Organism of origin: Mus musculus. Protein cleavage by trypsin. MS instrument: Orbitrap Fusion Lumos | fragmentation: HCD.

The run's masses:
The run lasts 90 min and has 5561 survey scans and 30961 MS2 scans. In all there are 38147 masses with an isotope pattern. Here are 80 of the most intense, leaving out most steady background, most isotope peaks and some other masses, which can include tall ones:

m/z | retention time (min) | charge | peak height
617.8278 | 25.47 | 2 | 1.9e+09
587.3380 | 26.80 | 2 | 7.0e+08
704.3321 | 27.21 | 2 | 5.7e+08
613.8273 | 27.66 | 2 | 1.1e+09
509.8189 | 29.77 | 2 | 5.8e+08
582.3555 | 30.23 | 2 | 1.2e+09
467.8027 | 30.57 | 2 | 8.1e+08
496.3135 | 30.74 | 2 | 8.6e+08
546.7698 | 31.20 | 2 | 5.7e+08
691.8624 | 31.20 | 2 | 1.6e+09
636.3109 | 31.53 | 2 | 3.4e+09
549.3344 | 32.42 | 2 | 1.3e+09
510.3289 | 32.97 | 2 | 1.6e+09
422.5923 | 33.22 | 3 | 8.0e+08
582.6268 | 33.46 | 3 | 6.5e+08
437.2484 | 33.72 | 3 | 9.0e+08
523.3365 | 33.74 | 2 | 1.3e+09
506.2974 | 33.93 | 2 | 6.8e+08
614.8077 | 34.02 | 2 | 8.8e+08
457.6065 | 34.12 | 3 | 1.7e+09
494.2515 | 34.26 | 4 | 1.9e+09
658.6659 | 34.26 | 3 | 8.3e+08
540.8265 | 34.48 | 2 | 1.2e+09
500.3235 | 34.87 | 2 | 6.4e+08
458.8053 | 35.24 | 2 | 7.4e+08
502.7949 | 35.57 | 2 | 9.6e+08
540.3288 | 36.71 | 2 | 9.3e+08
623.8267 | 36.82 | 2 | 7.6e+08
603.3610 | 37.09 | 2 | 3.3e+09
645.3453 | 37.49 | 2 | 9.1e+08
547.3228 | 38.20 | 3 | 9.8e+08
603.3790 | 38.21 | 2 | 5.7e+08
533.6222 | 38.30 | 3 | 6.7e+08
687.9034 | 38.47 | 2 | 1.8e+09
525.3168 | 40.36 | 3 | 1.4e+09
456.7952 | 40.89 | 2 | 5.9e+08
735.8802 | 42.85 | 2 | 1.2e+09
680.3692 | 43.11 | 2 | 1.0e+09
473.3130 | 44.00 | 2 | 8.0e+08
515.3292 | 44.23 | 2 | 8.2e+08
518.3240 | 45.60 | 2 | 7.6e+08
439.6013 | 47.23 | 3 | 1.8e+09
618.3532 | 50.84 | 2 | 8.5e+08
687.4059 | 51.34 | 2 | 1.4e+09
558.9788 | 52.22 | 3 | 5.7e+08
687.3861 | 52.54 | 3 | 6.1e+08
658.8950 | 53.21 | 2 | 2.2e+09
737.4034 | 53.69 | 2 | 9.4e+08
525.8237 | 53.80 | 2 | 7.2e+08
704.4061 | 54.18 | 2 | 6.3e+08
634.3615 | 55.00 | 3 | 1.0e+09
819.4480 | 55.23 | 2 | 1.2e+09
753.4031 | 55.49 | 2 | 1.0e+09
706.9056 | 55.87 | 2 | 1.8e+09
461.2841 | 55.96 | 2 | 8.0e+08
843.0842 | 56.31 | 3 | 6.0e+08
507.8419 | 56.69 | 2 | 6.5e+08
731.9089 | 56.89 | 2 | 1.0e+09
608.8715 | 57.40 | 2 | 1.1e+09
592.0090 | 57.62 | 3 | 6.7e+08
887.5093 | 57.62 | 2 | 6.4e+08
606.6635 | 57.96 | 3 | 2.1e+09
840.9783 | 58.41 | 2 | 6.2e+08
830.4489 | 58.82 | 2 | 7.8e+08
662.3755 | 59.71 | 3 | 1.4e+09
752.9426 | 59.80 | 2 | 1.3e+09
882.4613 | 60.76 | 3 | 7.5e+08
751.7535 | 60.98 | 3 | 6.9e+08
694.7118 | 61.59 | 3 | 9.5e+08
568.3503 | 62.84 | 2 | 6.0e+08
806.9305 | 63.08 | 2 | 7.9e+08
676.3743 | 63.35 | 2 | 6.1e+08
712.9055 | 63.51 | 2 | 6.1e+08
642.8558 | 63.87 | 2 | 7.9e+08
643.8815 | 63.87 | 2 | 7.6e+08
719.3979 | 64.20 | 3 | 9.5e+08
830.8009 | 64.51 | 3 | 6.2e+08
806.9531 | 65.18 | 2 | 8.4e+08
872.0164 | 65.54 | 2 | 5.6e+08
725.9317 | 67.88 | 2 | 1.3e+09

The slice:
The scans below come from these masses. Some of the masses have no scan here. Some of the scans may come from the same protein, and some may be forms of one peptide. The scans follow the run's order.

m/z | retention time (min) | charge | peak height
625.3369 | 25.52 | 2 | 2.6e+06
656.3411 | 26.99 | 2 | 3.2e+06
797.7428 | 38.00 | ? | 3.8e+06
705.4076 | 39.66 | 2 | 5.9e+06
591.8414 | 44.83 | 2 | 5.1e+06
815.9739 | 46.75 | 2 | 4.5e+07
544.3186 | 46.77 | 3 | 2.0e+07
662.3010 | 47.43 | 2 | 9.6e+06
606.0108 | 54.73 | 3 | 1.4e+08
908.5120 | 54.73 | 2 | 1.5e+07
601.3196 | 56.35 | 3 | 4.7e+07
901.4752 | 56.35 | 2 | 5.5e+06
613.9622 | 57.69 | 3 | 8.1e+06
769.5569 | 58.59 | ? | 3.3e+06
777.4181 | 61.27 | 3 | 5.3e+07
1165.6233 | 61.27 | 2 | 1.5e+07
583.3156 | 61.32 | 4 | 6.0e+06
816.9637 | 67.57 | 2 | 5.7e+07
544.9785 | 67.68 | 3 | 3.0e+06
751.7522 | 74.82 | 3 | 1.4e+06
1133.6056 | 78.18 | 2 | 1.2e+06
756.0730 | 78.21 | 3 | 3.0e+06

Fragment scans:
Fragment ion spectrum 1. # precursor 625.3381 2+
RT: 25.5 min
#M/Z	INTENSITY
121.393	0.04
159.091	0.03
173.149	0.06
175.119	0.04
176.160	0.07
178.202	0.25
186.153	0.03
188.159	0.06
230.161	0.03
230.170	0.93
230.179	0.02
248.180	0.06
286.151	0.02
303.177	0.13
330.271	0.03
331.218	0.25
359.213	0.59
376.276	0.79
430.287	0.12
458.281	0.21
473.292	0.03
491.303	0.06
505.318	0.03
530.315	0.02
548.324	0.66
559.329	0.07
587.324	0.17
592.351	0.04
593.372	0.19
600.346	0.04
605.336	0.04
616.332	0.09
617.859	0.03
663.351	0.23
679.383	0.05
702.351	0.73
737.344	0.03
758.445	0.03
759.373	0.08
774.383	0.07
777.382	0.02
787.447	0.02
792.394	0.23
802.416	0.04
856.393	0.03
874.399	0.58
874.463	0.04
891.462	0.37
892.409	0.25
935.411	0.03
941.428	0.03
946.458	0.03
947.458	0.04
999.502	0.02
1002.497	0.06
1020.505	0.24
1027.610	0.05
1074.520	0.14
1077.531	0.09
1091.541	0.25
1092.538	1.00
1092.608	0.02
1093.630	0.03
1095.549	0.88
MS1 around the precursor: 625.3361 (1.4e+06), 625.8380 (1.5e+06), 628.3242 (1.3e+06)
Peptide matches:
1. [TMT6plex]-EVEDGDK[TMT6plex] | firm
Protein: Cullin-4A (Cul4a, Q3TCH7)
Annotation: cleaved tag = 230.170; a1+ = 331.218; b1+ = 359.213; y1+ = 376.276; a2+ = 430.287; b2+ = 458.281; y2-H2O+ = 473.292; y2+ = 491.303; y3-H2O+ = 530.315; y3+ = 548.324; a3+ = 559.329; b3+ = 587.324; precursor-H2O++ = 616.332; y4+ = 663.351; b4+ = 702.351; b5+ = 759.373; y5-H2O+ = 774.383; y5+ = 792.394; b6-H2O+ = 856.393; b6+ = 874.399; y6+ = 891.462

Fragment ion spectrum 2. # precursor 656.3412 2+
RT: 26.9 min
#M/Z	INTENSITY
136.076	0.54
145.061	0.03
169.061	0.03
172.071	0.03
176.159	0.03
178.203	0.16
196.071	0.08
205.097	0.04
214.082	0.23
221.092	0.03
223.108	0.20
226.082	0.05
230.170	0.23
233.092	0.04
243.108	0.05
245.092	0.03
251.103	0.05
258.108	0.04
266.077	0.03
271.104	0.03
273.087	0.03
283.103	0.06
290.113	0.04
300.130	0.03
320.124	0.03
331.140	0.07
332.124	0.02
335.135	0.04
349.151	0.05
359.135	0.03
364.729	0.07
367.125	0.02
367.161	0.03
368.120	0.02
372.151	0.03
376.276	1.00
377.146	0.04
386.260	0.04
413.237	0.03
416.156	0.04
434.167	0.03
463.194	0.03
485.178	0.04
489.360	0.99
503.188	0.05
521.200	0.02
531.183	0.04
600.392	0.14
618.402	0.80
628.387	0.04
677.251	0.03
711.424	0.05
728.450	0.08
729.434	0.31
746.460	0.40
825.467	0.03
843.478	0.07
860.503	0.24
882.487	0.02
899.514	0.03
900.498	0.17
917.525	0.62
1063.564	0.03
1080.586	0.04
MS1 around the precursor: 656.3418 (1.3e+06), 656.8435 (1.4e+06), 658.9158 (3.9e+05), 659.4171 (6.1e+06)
Peptide matches:
1. GSSYGNQELK[TMT6plex] | firm
Protein: 1-acyl-sn-glycerol-3-phosphate acyltransferase gamma (Agpat3, Q9D517)
Annotation: Y immonium = 136.076; b2+ = 145.061; GN internal = 172.071; b3-H2O+ = 214.082; YG internal = 221.092; SY-CO internal = 223.108; cleaved tag = 230.170; SY-H2O internal = 233.092; NQ internal = 243.108; SY internal = 251.103; QE internal = 258.108; GNQ internal = 300.130; YGN internal = 335.135; NQE internal = 372.151; y1+ = 376.276; b4-H2O+ = 377.146; b5-H2O+ = 434.167; YGNQ internal = 463.194; y2+ = 489.360; y3-H2O+ = 600.392; y3+ = 618.402; b7-NH3+ = 677.251; y4-H2O+ = 728.450; y4-NH3+ = 729.434; y4+ = 746.460; y5-NH3+ = 843.478; y5+ = 860.503; y6-H2O+ = 899.514; y6-NH3+ = 900.498; y6+ = 917.525; y7-NH3+ = 1063.564; y7+ = 1080.586

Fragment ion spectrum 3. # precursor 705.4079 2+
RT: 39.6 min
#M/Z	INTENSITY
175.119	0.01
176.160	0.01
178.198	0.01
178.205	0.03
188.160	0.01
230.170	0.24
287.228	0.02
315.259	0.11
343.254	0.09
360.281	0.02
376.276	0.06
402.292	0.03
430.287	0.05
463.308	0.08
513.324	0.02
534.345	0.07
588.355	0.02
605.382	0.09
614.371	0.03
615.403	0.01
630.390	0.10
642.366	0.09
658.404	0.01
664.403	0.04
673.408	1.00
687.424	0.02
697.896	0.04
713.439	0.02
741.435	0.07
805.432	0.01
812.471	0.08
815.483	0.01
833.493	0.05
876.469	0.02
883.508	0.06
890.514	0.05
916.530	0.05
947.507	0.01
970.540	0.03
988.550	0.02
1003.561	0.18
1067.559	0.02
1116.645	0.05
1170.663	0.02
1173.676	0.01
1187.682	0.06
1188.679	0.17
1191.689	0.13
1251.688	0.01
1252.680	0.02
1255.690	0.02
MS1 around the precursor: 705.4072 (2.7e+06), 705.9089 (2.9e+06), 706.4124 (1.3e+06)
Peptide matches:
1. [TMT6plex]-ISM[Oxidation]EVAASK[TMT6plex] | firm
Protein: 1-acyl-sn-glycerol-3-phosphate acyltransferase gamma (Agpat3, Q9D517)
Annotation: cleaved tag = 230.170; a1+ = 315.259; b1+ = 343.254; y1+ = 376.276; a2+ = 402.292; b2+ = 430.287; y2+ = 463.308; b3-CH4SO+ = 513.324; y3+ = 534.345; y4-NH3+ = 588.355; y4+ = 605.382; b4-CH4SO+ = 642.366; precursor-CH4SO++ = 673.408; y5-NH3+ = 687.424; b5-CH4SO+ = 741.435; b5+ = 805.432; b6-CH4SO+ = 812.471; y6-H2O+ = 815.483; y6+ = 833.493; b6+ = 876.469; b7-CH4SO+ = 883.508; y7-CH4SO+ = 916.530; b7+ = 947.507; b8-CH4SO+ = 970.540; y8-CH4SO+ = 1003.561; y8+ = 1067.559

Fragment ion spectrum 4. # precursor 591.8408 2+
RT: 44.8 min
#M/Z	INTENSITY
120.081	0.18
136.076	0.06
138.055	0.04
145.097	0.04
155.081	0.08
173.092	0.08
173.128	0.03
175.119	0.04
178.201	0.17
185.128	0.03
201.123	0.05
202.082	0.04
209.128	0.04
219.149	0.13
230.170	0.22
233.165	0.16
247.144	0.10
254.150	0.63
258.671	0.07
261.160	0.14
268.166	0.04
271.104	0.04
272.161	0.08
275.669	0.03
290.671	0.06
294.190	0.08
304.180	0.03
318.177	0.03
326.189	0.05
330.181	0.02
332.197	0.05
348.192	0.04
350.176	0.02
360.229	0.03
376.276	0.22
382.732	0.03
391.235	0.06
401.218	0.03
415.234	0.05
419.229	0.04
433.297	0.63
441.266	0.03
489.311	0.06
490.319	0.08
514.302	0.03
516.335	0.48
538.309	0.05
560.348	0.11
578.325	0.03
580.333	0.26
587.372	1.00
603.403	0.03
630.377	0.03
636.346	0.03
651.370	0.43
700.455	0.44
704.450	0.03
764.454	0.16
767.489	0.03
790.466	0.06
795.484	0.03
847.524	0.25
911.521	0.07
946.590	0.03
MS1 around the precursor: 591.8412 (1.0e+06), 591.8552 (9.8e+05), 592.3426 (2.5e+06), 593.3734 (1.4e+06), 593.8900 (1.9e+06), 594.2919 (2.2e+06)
Peptide matches:
1. ATVFLAM[Oxidation]GK[TMT6plex] | firm
Protein: DnaJ homolog subfamily C member 3 (Dnajc3, Q91YW3)
Annotation: F immonium = 120.081; a2+ = 145.097; b2-H2O+ = 155.081; b2+ = 173.092; cleaved tag = 230.170; b3-H2O+ = 254.150; b3+ = 272.161; y4-CH4SO++ = 294.190; y4++ = 326.189; TVF-H2O internal = 330.181; FLA internal = 332.197; TVF internal = 348.192; VFL internal = 360.229; y1+ = 376.276; y5++ = 382.732; a4+ = 391.235; b4-H2O+ = 401.218; b4+ = 419.229; y2+ = 433.297; b5-H2O+ = 514.302; y3-CH4SO+ = 516.335; y3+ = 580.333; y4-CH4SO+ = 587.372; y4+ = 651.370; y5-CH4SO+ = 700.455; y5+ = 764.454; y6-CH4SO+ = 847.524; y6+ = 911.521; y7-CH4SO+ = 946.590

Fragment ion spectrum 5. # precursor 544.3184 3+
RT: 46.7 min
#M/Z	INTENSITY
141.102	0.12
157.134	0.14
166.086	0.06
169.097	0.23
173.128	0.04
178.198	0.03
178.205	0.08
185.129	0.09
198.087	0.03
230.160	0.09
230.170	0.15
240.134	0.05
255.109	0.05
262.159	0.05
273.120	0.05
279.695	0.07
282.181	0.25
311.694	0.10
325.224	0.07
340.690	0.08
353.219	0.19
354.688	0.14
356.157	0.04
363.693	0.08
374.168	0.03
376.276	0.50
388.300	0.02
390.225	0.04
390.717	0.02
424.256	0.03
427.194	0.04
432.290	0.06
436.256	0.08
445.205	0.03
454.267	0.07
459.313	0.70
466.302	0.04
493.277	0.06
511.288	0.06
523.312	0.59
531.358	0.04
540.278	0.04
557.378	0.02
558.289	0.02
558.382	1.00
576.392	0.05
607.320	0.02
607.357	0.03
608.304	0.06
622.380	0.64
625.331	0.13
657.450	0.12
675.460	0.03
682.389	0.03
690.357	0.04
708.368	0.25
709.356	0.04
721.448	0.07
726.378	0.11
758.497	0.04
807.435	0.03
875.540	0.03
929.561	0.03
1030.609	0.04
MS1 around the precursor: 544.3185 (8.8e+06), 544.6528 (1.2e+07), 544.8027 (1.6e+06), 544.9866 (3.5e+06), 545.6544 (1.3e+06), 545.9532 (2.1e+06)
Peptide matches:
1. LAPALATGNTVVM[Oxidation]K[TMT6plex] | firm
Protein: Aldehyde dehydrogenase X, mitochondrial (Aldh1b1, Q9CZS1)
Annotation: a2+ = 157.134; b2+ = 185.129; y2-CH4SO++ = 230.160; cleaved tag = 230.170; APA internal = 240.134; TGN-H2O internal = 255.109; y2++ = 262.159; TGN internal = 273.120; y3-CH4SO++ = 279.695; b3+ = 282.181; y3++ = 311.694; a4+ = 325.224; b4+ = 353.219; TGNT internal = 374.168; y1+ = 376.276; PALAT internal = 454.267; y2-CH4SO+ = 459.313; b5+ = 466.302; PALATG internal = 511.288; y2+ = 523.312; y3-CH4SO+ = 558.382; y3+ = 622.380; y4-CH4SO+ = 657.450; y4+ = 721.448; y5-CH4SO+ = 758.497; y7-CH4SO+ = 929.561; y8-CH4SO+ = 1030.609

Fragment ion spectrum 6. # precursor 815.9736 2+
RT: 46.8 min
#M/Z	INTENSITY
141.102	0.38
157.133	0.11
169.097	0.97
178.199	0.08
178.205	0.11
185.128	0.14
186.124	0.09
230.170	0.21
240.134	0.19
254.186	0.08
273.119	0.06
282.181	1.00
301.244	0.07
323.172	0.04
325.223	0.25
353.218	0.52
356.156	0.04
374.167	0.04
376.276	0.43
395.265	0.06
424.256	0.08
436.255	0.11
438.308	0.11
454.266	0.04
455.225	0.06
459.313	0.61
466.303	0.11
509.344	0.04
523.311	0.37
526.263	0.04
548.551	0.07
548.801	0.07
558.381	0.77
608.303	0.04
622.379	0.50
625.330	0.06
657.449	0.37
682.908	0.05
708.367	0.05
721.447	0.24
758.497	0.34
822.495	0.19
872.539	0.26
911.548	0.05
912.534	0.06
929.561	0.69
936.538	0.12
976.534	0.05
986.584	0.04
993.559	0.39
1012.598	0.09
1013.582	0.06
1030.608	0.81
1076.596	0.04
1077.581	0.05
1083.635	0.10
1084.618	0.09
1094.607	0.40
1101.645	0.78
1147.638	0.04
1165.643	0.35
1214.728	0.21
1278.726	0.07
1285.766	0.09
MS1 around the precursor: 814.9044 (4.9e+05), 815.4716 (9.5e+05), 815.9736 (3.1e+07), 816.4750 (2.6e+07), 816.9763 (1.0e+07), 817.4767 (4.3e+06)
The same neutral mass as scan 5, at another charge and at about the same time. Shared peaks include scan 5's b2+, b3+, b4+, b5+, y1+, y2+, y3+ and y4+.
Peptide matches:
1. LAPALATGNTVVM[Oxidation]K[TMT6plex] | firm
Protein: Aldehyde dehydrogenase X, mitochondrial (Aldh1b1, Q9CZS1)
Annotation: a2+ = 157.133; b2+ = 185.128; cleaved tag = 230.170; APA internal = 240.134; a3+ = 254.186; TGN internal = 273.119; b3+ = 282.181; a4+ = 325.223; b4+ = 353.218; TGNT internal = 374.167; y1+ = 376.276; a5+ = 438.308; PALAT internal = 454.266; y2-CH4SO+ = 459.313; b5+ = 466.303; y2+ = 523.311; y3-CH4SO+ = 558.381; y3+ = 622.379; y4-CH4SO+ = 657.449; y4+ = 721.447; y5-CH4SO+ = 758.497; y5+ = 822.495; y6-CH4SO+ = 872.539; y7-CH4SO+ = 929.561; y6+ = 936.538; y7-NH3+ = 976.534; y7+ = 993.559; y8-CH4SO+ = 1030.608; y8-H2O+ = 1076.596; y8-NH3+ = 1077.581; y8+ = 1094.607; y9-CH4SO+ = 1101.645; y9-H2O+ = 1147.638; y9+ = 1165.643; y10-CH4SO+ = 1214.728; y10+ = 1278.726; y11-CH4SO+ = 1285.766

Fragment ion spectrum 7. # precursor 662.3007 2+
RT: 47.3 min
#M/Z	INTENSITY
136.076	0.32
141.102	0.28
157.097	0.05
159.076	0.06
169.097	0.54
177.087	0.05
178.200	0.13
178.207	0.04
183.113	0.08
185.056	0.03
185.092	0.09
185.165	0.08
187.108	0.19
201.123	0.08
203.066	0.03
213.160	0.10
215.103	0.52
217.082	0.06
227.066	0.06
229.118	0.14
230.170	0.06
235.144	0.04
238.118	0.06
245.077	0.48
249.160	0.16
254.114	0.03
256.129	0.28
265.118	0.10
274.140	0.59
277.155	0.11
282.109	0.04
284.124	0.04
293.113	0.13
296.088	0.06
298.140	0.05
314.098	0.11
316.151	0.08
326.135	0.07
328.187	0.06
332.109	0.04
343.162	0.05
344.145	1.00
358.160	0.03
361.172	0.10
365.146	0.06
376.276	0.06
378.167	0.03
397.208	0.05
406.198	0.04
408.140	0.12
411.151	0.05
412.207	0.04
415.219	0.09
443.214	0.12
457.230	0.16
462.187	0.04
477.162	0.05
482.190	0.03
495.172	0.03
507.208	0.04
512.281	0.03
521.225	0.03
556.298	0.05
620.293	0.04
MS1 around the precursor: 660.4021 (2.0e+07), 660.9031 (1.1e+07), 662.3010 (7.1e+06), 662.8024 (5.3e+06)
Peptide matches:
1. VDEVLYEDSPAS | firm
Protein: 5-formyltetrahydrofolate cyclo-ligase (Mthfs, Q9D110)
Annotation: Y immonium = 136.076; PA-CO internal = 141.102; SP-CO internal = 157.097; y2-H2O+ = 159.076; PA internal = 169.097; y2+ = 177.087; DS-H2O internal = 185.056; SP internal = 185.092; VL-CO internal = 185.165; a2+ = 187.108; EV-CO internal = 201.123; DS internal = 203.066; VL internal = 213.160; b2+ = 215.103; DE-CO internal = 217.082; DE-H2O internal = 227.066; EV internal = 229.118; DE internal = 245.077; LY-CO internal = 249.160; y3-H2O+ = 256.129; YE-CO internal = 265.118; y3+ = 274.140; LY internal = 277.155; YE internal = 293.113; EDS-H2O internal = 314.098; a3+ = 316.151; b3-H2O+ = 326.135; EDS internal = 332.109; y4-H2O+ = 343.162; b3+ = 344.145; y4+ = 361.172; LYE internal = 406.198; YED internal = 408.140; a4+ = 415.219; b4+ = 443.214; DEVL internal = 457.230; YEDS internal = 495.172; LYED internal = 521.225; b5+ = 556.298

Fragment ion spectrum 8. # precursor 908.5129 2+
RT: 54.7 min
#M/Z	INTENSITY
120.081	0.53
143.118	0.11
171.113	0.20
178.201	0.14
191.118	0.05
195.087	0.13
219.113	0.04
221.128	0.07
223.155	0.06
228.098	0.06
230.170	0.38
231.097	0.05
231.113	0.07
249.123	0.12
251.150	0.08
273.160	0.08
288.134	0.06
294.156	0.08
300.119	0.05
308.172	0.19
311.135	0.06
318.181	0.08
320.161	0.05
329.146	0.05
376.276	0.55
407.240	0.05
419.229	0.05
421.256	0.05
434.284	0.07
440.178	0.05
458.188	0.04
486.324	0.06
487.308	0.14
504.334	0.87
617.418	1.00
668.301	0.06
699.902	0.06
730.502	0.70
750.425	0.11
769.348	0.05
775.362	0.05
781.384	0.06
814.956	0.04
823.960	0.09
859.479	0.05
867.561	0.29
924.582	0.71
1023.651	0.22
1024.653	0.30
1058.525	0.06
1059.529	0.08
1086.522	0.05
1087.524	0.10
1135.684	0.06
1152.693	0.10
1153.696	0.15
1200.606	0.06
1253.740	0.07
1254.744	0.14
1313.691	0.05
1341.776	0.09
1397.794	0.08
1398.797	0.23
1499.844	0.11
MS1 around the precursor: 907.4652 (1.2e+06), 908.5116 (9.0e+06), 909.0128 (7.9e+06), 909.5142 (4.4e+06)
Peptide matches:
1. VAFTGSTEVGHLIQK[TMT6plex] | firm
Protein: Aldehyde dehydrogenase X, mitochondrial (Aldh1b1, Q9CZS1)
Annotation: F immonium = 120.081; a2+ = 143.118; b2+ = 171.113; AF-CO internal = 191.118; GH internal = 195.087; AF internal = 219.113; FT-CO internal = 221.128; HL-CO internal = 223.155; cleaved tag = 230.170; TE internal = 231.097; FT-H2O internal = 231.113; FT internal = 249.123; HL internal = 251.150; VGH internal = 294.156; GHL internal = 308.172; b3+ = 318.181; AFT internal = 320.161; y1+ = 376.276; VGHL internal = 407.240; b4+ = 419.229; GHLI internal = 421.256; y2-H2O+ = 486.324; y2-NH3+ = 487.308; y2+ = 504.334; y3+ = 617.418; y4+ = 730.502; b8-H2O+ = 775.362; y5+ = 867.561; y6+ = 924.582; y7+ = 1023.651; a11+ = 1058.525; b11+ = 1086.522; y8+ = 1152.693; y9+ = 1253.740; y11+ = 1397.794

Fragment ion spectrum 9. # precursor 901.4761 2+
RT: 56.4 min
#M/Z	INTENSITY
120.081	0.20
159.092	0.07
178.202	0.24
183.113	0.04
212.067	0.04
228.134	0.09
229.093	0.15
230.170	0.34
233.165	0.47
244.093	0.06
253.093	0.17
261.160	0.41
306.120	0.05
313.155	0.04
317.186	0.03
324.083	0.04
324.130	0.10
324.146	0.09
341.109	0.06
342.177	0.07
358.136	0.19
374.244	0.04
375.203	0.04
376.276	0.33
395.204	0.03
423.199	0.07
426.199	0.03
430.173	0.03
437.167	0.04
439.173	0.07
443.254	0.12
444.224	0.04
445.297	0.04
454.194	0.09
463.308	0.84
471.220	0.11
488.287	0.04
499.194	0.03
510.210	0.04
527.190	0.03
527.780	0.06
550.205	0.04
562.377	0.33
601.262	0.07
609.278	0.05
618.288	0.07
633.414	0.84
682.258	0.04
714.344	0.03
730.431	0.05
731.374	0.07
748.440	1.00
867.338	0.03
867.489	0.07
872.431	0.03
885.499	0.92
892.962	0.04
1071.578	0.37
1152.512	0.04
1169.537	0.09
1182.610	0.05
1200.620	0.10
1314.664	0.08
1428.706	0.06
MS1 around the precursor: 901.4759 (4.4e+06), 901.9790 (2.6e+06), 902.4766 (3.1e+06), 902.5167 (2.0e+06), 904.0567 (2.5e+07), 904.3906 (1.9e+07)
Peptide matches:
1. LFINNEWHDAVSK[TMT6plex] | firm
Protein: Aldehyde dehydrogenase X, mitochondrial (Aldh1b1, Q9CZS1)
Annotation: F immonium = 120.081; W immonium = 159.092; IN internal = 228.134; NN internal = 229.093; cleaved tag = 230.170; a2+ = 233.165; NE internal = 244.093; HD internal = 253.093; b2+ = 261.160; HDA internal = 324.130; WH internal = 324.146; INN internal = 342.177; NNE internal = 358.136; b3+ = 374.244; FIN internal = 375.203; y1+ = 376.276; HDAV internal = 423.199; NEW internal = 430.173; WHD internal = 439.173; y6++ = 443.254; y2-H2O+ = 445.297; y2+ = 463.308; INNE internal = 471.220; b4+ = 488.287; WHDA internal = 510.210; y7-NH3++ = 527.780; y3+ = 562.377; y4+ = 633.414; b6-NH3+ = 714.344; y5-H2O+ = 730.431; b6+ = 731.374; y5+ = 748.440; y6-H2O+ = 867.489; y6+ = 885.499; precursor-NH3++ = 892.962; y7+ = 1071.578; b9-NH3+ = 1152.512; b9+ = 1169.537; y8-H2O+ = 1182.610; y8+ = 1200.620; y9+ = 1314.664; y10+ = 1428.706

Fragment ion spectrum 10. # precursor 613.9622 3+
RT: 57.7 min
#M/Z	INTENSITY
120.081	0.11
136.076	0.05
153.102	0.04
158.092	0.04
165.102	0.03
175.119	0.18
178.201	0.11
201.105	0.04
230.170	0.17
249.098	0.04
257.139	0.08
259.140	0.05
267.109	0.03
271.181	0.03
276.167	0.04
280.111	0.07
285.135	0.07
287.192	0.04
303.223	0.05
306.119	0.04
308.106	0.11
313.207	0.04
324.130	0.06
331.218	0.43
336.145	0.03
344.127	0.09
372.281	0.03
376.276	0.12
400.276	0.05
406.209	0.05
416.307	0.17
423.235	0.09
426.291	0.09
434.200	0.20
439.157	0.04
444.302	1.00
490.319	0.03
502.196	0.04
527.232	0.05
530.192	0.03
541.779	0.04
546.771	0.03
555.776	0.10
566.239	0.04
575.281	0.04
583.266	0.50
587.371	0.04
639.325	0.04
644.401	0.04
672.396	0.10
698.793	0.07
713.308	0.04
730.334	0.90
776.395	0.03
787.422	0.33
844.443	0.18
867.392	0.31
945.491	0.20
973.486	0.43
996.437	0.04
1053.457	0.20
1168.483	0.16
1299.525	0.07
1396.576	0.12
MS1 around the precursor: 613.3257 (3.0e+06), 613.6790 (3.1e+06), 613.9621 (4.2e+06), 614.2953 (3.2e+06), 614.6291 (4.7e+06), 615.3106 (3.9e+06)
Peptide matches:
1. [TMT6plex]-TIPMDGEHFC[Carbamidomethyl]FTR | firm
Protein: Aldehyde dehydrogenase X, mitochondrial (Aldh1b1, Q9CZS1)
Annotation: F immonium = 120.081; y1-NH3+ = 158.092; y1+ = 175.119; cleaved tag = 230.170; EH-H2O internal = 249.098; HF-CO internal = 257.139; y2-NH3+ = 259.140; EH internal = 267.109; y2+ = 276.167; FC[Carbamidomethyl]-CO internal = 280.111; HF internal = 285.135; a1+ = 303.223; GEH-H2O internal = 306.119; FC[Carbamidomethyl] internal = 308.106; GEH internal = 324.130; b1+ = 331.218; PMD internal = 344.127; y3-NH3+ = 406.209; a2+ = 416.307; y3+ = 423.235; b2-H2O+ = 426.291; y6++ = 434.200; DGEH internal = 439.157; b2+ = 444.302; y8++ = 527.232; PMDGE internal = 530.192; b8-H2O++ = 546.771; b8++ = 555.776; y4-NH3+ = 566.239; y4+ = 583.266; a4+ = 644.401; b4+ = 672.396; y11++ = 698.793; y5-NH3+ = 713.308; y5+ = 730.334; b5+ = 787.422; b6+ = 844.443; y6+ = 867.392; a7+ = 945.491; b7+ = 973.486; y7+ = 996.437; y8+ = 1053.457; y9+ = 1168.483; y10+ = 1299.525; y11+ = 1396.576

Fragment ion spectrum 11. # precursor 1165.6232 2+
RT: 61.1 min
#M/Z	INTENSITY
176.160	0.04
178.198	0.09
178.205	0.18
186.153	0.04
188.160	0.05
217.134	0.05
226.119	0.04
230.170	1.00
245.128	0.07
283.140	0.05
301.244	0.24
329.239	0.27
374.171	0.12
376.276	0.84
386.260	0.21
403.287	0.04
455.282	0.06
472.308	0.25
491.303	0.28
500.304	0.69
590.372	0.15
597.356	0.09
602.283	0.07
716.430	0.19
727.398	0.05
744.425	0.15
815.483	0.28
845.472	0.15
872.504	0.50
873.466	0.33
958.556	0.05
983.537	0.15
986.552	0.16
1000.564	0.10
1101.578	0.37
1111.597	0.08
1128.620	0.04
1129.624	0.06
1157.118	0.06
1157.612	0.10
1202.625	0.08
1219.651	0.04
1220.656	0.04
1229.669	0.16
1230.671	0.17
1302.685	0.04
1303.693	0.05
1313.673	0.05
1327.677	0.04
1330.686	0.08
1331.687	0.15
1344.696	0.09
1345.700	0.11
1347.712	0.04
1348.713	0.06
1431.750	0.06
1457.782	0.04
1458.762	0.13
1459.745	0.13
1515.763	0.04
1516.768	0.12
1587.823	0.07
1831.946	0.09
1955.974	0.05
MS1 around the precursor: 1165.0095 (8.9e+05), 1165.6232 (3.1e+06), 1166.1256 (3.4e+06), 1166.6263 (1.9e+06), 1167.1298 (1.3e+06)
Peptide matches:
1. [TMT6plex]-VGNPFELDTQQGPQVDK[TMT6plex] | firm
Protein: Aldehyde dehydrogenase X, mitochondrial (Aldh1b1, Q9CZS1)
Annotation: PF-CO internal = 217.134; PQ internal = 226.119; cleaved tag = 230.170; PF internal = 245.128; QGP internal = 283.140; a1+ = 301.244; b1+ = 329.239; PFE internal = 374.171; y1+ = 376.276; b2+ = 386.260; a3+ = 472.308; y2+ = 491.303; b3+ = 500.304; y3+ = 590.372; b4+ = 597.356; PFELD internal = 602.283; a5+ = 716.430; b5-NH3+ = 727.398; b5+ = 744.425; y5+ = 815.483; a6+ = 845.472; y6+ = 872.504; b6+ = 873.466; a7+ = 958.556; y7-NH3+ = 983.537; b7+ = 986.552; y7+ = 1000.564; b8+ = 1101.578; y8-NH3+ = 1111.597; y8+ = 1128.620; precursor-NH3++ = 1157.118; precursor-NH3++ 13C = 1157.612; b9+ = 1202.625; y9+ = 1229.669; y9+ 13C = 1230.671; a10+ = 1302.685; a10+ 13C = 1303.693; y10-NH3+ = 1327.677; b10+ = 1330.686; y10+ = 1344.696; y10+ 13C = 1345.700; y11+ = 1457.782; b12+ = 1515.763

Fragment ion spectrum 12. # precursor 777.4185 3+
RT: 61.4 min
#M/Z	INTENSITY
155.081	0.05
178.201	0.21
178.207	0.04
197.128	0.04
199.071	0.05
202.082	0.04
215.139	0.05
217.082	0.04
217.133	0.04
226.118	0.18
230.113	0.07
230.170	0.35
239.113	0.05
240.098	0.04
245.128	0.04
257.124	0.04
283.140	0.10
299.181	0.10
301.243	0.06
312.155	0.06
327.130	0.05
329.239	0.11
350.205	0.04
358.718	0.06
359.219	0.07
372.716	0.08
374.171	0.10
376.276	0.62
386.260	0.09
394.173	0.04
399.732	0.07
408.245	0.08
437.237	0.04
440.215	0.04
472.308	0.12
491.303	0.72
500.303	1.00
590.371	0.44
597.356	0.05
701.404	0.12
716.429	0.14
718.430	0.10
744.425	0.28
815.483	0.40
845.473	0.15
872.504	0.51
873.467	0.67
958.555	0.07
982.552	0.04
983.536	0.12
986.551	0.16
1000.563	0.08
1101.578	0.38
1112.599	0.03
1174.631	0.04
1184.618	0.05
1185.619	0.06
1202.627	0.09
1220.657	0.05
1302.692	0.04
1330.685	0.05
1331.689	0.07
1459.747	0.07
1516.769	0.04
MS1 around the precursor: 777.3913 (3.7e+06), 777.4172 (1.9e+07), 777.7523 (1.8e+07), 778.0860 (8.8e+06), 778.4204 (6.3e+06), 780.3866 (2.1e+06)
Same neutral mass as scan 11, at another charge and at about the same time. The peaks in common include scan 11's b9+, b10+, y1+, y2+, y3+, y5+, y6+ and y7+.
Peptide matches:
1. [TMT6plex]-VGNPFELDTQQGPQVDK[TMT6plex] | firm
Protein: Aldehyde dehydrogenase X, mitochondrial (Aldh1b1, Q9CZS1)
Annotation: GP internal = 155.081; DT-H2O internal = 199.071; DT internal = 217.082; PF-CO internal = 217.133; PQ internal = 226.118; TQ internal = 230.113; cleaved tag = 230.170; PF internal = 245.128; QQ internal = 257.124; QGP internal = 283.140; a1+ = 301.243; b1+ = 329.239; PFE internal = 374.171; y1+ = 376.276; b2+ = 386.260; y5-NH3++ = 399.732; y5++ = 408.245; PQVD internal = 440.215; a3+ = 472.308; y2+ = 491.303; b3+ = 500.303; y3+ = 590.371; b4+ = 597.356; y4-NH3+ = 701.404; a5+ = 716.429; y4+ = 718.430; b5+ = 744.425; y5+ = 815.483; a6+ = 845.473; y6+ = 872.504; b6+ = 873.467; a7+ = 958.555; y7-H2O+ = 982.552; y7-NH3+ = 983.536; b7+ = 986.551; y7+ = 1000.563; b8+ = 1101.578; a9+ = 1174.631; b9-H2O+ = 1184.618; b9-H2O+ 13C = 1185.619; b9+ = 1202.627; a10+ = 1302.692; b10+ = 1330.685; b10+ 13C = 1331.689

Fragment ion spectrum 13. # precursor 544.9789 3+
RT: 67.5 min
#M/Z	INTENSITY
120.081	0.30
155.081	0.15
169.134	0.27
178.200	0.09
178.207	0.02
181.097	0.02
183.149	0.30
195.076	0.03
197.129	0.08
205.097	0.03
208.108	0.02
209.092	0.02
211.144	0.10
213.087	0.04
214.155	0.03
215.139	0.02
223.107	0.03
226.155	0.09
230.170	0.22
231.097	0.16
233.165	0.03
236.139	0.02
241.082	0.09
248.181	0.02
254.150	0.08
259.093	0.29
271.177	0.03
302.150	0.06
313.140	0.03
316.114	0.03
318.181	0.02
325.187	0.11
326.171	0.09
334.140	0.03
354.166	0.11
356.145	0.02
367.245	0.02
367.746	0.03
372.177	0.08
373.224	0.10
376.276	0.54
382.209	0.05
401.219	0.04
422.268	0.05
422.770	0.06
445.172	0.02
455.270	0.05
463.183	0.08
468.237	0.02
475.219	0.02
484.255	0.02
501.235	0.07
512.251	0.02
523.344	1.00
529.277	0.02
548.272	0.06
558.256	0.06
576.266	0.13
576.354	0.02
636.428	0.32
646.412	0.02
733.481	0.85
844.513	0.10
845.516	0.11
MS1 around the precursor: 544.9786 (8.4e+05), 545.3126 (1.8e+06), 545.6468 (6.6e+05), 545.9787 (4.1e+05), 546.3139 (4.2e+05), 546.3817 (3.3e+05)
Peptide matches:
1. EEIFGPVQPLFK[TMT6plex] | firm
Protein: Aldehyde dehydrogenase X, mitochondrial (Aldh1b1, Q9CZS1)
Annotation: F immonium = 120.081; GP internal = 155.081; PV-CO internal = 169.134; PL-CO internal = 183.149; PV internal = 197.129; FG internal = 205.097; PL internal = 211.144; cleaved tag = 230.170; a2+ = 231.097; b2-H2O+ = 241.082; GPV internal = 254.150; b2+ = 259.093; FGP internal = 302.150; IFG internal = 318.181; PVQ internal = 325.187; b3-H2O+ = 354.166; y4++ = 367.245; b3+ = 372.177; y1+ = 376.276; GPVQ internal = 382.209; FGPV internal = 401.219; b4-H2O+ = 501.235; y2+ = 523.344; a5+ = 548.272; b5-H2O+ = 558.256; b5+ = 576.266; y3+ = 636.428; y4+ = 733.481; y5-NH3+ = 844.513

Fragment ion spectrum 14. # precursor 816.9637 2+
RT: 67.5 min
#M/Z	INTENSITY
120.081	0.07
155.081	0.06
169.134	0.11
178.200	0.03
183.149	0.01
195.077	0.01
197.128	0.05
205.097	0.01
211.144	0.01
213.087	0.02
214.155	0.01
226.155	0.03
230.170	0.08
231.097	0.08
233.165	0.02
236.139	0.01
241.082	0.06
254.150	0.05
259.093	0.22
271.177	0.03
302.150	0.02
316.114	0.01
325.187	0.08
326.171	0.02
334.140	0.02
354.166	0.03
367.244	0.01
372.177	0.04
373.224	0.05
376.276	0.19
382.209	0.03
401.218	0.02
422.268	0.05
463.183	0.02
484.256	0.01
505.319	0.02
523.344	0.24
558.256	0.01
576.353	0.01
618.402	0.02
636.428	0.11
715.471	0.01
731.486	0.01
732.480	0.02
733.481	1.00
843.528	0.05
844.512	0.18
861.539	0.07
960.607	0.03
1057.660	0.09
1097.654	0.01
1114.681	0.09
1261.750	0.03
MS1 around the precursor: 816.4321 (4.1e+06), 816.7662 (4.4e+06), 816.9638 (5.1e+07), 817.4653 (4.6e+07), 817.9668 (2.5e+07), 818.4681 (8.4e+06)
The same neutral mass as scan 13, at another charge and at about the same time. Recurring here: that scan's b2+, b3+, y1+, y2+, y3+ and y4+.
Peptide matches:
1. EEIFGPVQPLFK[TMT6plex] | firm
Protein: Aldehyde dehydrogenase X, mitochondrial (Aldh1b1, Q9CZS1)
Annotation: F immonium = 120.081; GP internal = 155.081; PV-CO internal = 169.134; PL-CO internal = 183.149; PV internal = 197.128; FG internal = 205.097; PL internal = 211.144; cleaved tag = 230.170; a2+ = 231.097; b2-H2O+ = 241.082; GPV internal = 254.150; b2+ = 259.093; FGP internal = 302.150; PVQ internal = 325.187; b3-H2O+ = 354.166; b3+ = 372.177; y1+ = 376.276; GPVQ internal = 382.209; FGPV internal = 401.218; y2+ = 523.344; b5-H2O+ = 558.256; y3+ = 636.428; y4-H2O+ = 715.471; y4+ = 733.481; y5-NH3+ = 844.512; y5+ = 861.539; y6+ = 960.607; y7+ = 1057.660; y8-NH3+ = 1097.654; y8+ = 1114.681; y9+ = 1261.750

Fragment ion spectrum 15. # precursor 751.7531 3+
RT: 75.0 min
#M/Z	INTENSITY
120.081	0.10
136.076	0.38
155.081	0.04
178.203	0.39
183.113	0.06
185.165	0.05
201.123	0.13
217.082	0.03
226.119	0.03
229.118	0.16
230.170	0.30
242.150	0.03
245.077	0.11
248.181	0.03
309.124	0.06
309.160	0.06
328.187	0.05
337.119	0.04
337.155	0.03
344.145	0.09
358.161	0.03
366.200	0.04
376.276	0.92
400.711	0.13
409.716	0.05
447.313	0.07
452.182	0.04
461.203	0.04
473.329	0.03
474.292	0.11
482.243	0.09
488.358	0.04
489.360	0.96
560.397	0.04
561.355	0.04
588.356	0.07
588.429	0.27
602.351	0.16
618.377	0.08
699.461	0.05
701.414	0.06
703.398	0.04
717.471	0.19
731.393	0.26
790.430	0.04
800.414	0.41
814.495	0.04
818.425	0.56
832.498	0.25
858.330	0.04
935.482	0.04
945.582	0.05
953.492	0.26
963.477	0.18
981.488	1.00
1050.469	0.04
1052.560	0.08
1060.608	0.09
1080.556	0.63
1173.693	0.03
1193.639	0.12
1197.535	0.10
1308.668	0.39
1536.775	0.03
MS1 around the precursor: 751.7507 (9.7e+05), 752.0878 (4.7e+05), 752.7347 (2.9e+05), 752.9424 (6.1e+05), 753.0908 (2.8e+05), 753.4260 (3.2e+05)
Peptide matches:
1. [TMT6plex]-PFQESYVLDLDEVIK[TMT6plex] | firm
Protein: Aldehyde dehydrogenase X, mitochondrial (Aldh1b1, Q9CZS1)
Annotation: F immonium = 120.081; Y immonium = 136.076; LD-CO internal = 201.123; ES internal = 217.082; LD internal = 229.118; cleaved tag = 230.170; DE internal = 245.077; VLD internal = 328.187; DLD internal = 344.145; LDE internal = 358.161; y1+ = 376.276; b2+ = 474.292; y2+ = 489.360; y3+ = 588.429; b3+ = 602.351; y4-H2O+ = 699.461; a4+ = 703.398; y4+ = 717.471; b4+ = 731.393; a5+ = 790.430; b5-H2O+ = 800.414; y5-H2O+ = 814.495; b5+ = 818.425; y5+ = 832.498; y6+ = 945.582; a6+ = 953.492; b6-H2O+ = 963.477; b6+ = 981.488; a7+ = 1052.560; y7+ = 1060.608; b7+ = 1080.556; y8+ = 1173.693; b8+ = 1193.639; b9+ = 1308.668; b11+ = 1536.775

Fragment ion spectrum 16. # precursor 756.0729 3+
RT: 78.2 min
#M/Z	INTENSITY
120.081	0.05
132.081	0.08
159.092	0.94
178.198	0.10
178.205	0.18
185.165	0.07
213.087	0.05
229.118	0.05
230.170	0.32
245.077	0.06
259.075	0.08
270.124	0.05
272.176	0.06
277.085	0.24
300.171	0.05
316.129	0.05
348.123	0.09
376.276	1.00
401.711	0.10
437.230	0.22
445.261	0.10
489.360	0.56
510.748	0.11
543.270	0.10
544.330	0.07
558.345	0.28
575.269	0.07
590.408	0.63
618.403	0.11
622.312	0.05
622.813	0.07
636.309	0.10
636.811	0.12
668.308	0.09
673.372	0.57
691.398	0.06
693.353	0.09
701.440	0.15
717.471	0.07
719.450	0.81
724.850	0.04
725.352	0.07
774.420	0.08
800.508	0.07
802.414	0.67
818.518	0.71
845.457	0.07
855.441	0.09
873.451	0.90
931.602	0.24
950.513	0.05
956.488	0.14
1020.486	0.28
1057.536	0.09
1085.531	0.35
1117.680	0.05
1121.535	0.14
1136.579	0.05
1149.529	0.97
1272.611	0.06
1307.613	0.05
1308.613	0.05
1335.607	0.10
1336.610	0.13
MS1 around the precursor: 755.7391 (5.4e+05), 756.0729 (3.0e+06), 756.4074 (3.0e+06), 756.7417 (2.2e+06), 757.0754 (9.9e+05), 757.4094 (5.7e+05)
Peptide matches:
1. [TMT6plex]-GTGLDEAM[Oxidation]EWLVETLK[TMT6plex] | firm
Protein: ADP-ribosylation factor-like protein 1 (Arl1, P61211)
Annotation: W immonium = 159.092; LD internal = 229.118; cleaved tag = 230.170; DE internal = 245.077; M[Oxidation]E-H2O internal = 259.075; WL-CO internal = 272.176; M[Oxidation]E internal = 277.085; WL internal = 300.171; EW internal = 316.129; EAM[Oxidation] internal = 348.123; y1+ = 376.276; b3+ = 445.261; y2+ = 489.360; b4+ = 558.345; y3+ = 590.408; b5+ = 673.372; y4-H2O+ = 701.440; y4+ = 719.450; a6+ = 774.420; y5-H2O+ = 800.508; b6+ = 802.414; y5+ = 818.518; a7+ = 845.457; b7-H2O+ = 855.441; b7+ = 873.451; y6+ = 931.602; b8-CH4SO+ = 956.488; b8+ = 1020.486; b9-CH4SO+ = 1085.531; y7+ = 1117.680; a9+ = 1121.535; b9+ = 1149.529; a10+ = 1307.613; a10+ 13C = 1308.613; b10+ = 1335.607; b10+ 13C = 1336.610

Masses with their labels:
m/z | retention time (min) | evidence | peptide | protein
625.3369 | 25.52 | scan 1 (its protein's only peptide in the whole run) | [TMT6plex]-EVEDGDK[TMT6plex] | Cul4a (rests on one peptide)
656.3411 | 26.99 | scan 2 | GSSYGNQELK[TMT6plex] | Agpat3
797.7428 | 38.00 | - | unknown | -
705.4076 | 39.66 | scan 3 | [TMT6plex]-ISM[Oxidation]EVAASK[TMT6plex] | Agpat3
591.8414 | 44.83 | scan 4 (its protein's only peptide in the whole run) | ATVFLAM[Oxidation]GK[TMT6plex] | Dnajc3 (rests on one peptide)
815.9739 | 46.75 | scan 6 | LAPALATGNTVVM[Oxidation]K[TMT6plex] | Aldh1b1
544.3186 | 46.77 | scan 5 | LAPALATGNTVVM[Oxidation]K[TMT6plex] | Aldh1b1
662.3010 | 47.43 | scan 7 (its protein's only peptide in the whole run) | VDEVLYEDSPAS | Mthfs (rests on one peptide)
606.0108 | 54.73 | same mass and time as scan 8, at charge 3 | VAFTGSTEVGHLIQK[TMT6plex] | Aldh1b1
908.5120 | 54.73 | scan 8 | VAFTGSTEVGHLIQK[TMT6plex] | Aldh1b1
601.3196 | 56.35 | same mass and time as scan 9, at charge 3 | LFINNEWHDAVSK[TMT6plex] | Aldh1b1
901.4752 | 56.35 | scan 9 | LFINNEWHDAVSK[TMT6plex] | Aldh1b1
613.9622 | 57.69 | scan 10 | [TMT6plex]-TIPMDGEHFC[Carbamidomethyl]FTR | Aldh1b1
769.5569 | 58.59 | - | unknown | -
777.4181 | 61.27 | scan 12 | [TMT6plex]-VGNPFELDTQQGPQVDK[TMT6plex] | Aldh1b1
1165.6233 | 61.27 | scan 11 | [TMT6plex]-VGNPFELDTQQGPQVDK[TMT6plex] | Aldh1b1
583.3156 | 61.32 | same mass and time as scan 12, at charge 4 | [TMT6plex]-VGNPFELDTQQGPQVDK[TMT6plex] | Aldh1b1
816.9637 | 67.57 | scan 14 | EEIFGPVQPLFK[TMT6plex] | Aldh1b1
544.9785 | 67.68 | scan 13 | EEIFGPVQPLFK[TMT6plex] | Aldh1b1
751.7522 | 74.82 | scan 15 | [TMT6plex]-PFQESYVLDLDEVIK[TMT6plex] | Aldh1b1
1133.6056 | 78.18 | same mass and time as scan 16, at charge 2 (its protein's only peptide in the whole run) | [TMT6plex]-GTGLDEAM[Oxidation]EWLVETLK[TMT6plex] | Arl1 (rests on one peptide)
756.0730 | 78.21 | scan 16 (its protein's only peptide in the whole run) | [TMT6plex]-GTGLDEAM[Oxidation]EWLVETLK[TMT6plex] | Arl1 (rests on one peptide)

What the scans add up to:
- Scans 2 and 3: 2 peptides of 1-acyl-sn-glycerol-3-phosphate acyltransferase gamma (Agpat3, Q9D517). These scans cover residues 187-195 and 364-373 of its 376 residues.
- Scans 5, 6, 8, 9, 10, 11, 12, 13, 14 and 15: 7 peptides of Aldehyde dehydrogenase X, mitochondrial (Aldh1b1, Q9CZS1). These scans cover residues 41-53, 132-146, 162-174, 198-211, 260-274, 350-366 and 417-428 of its 519 residues.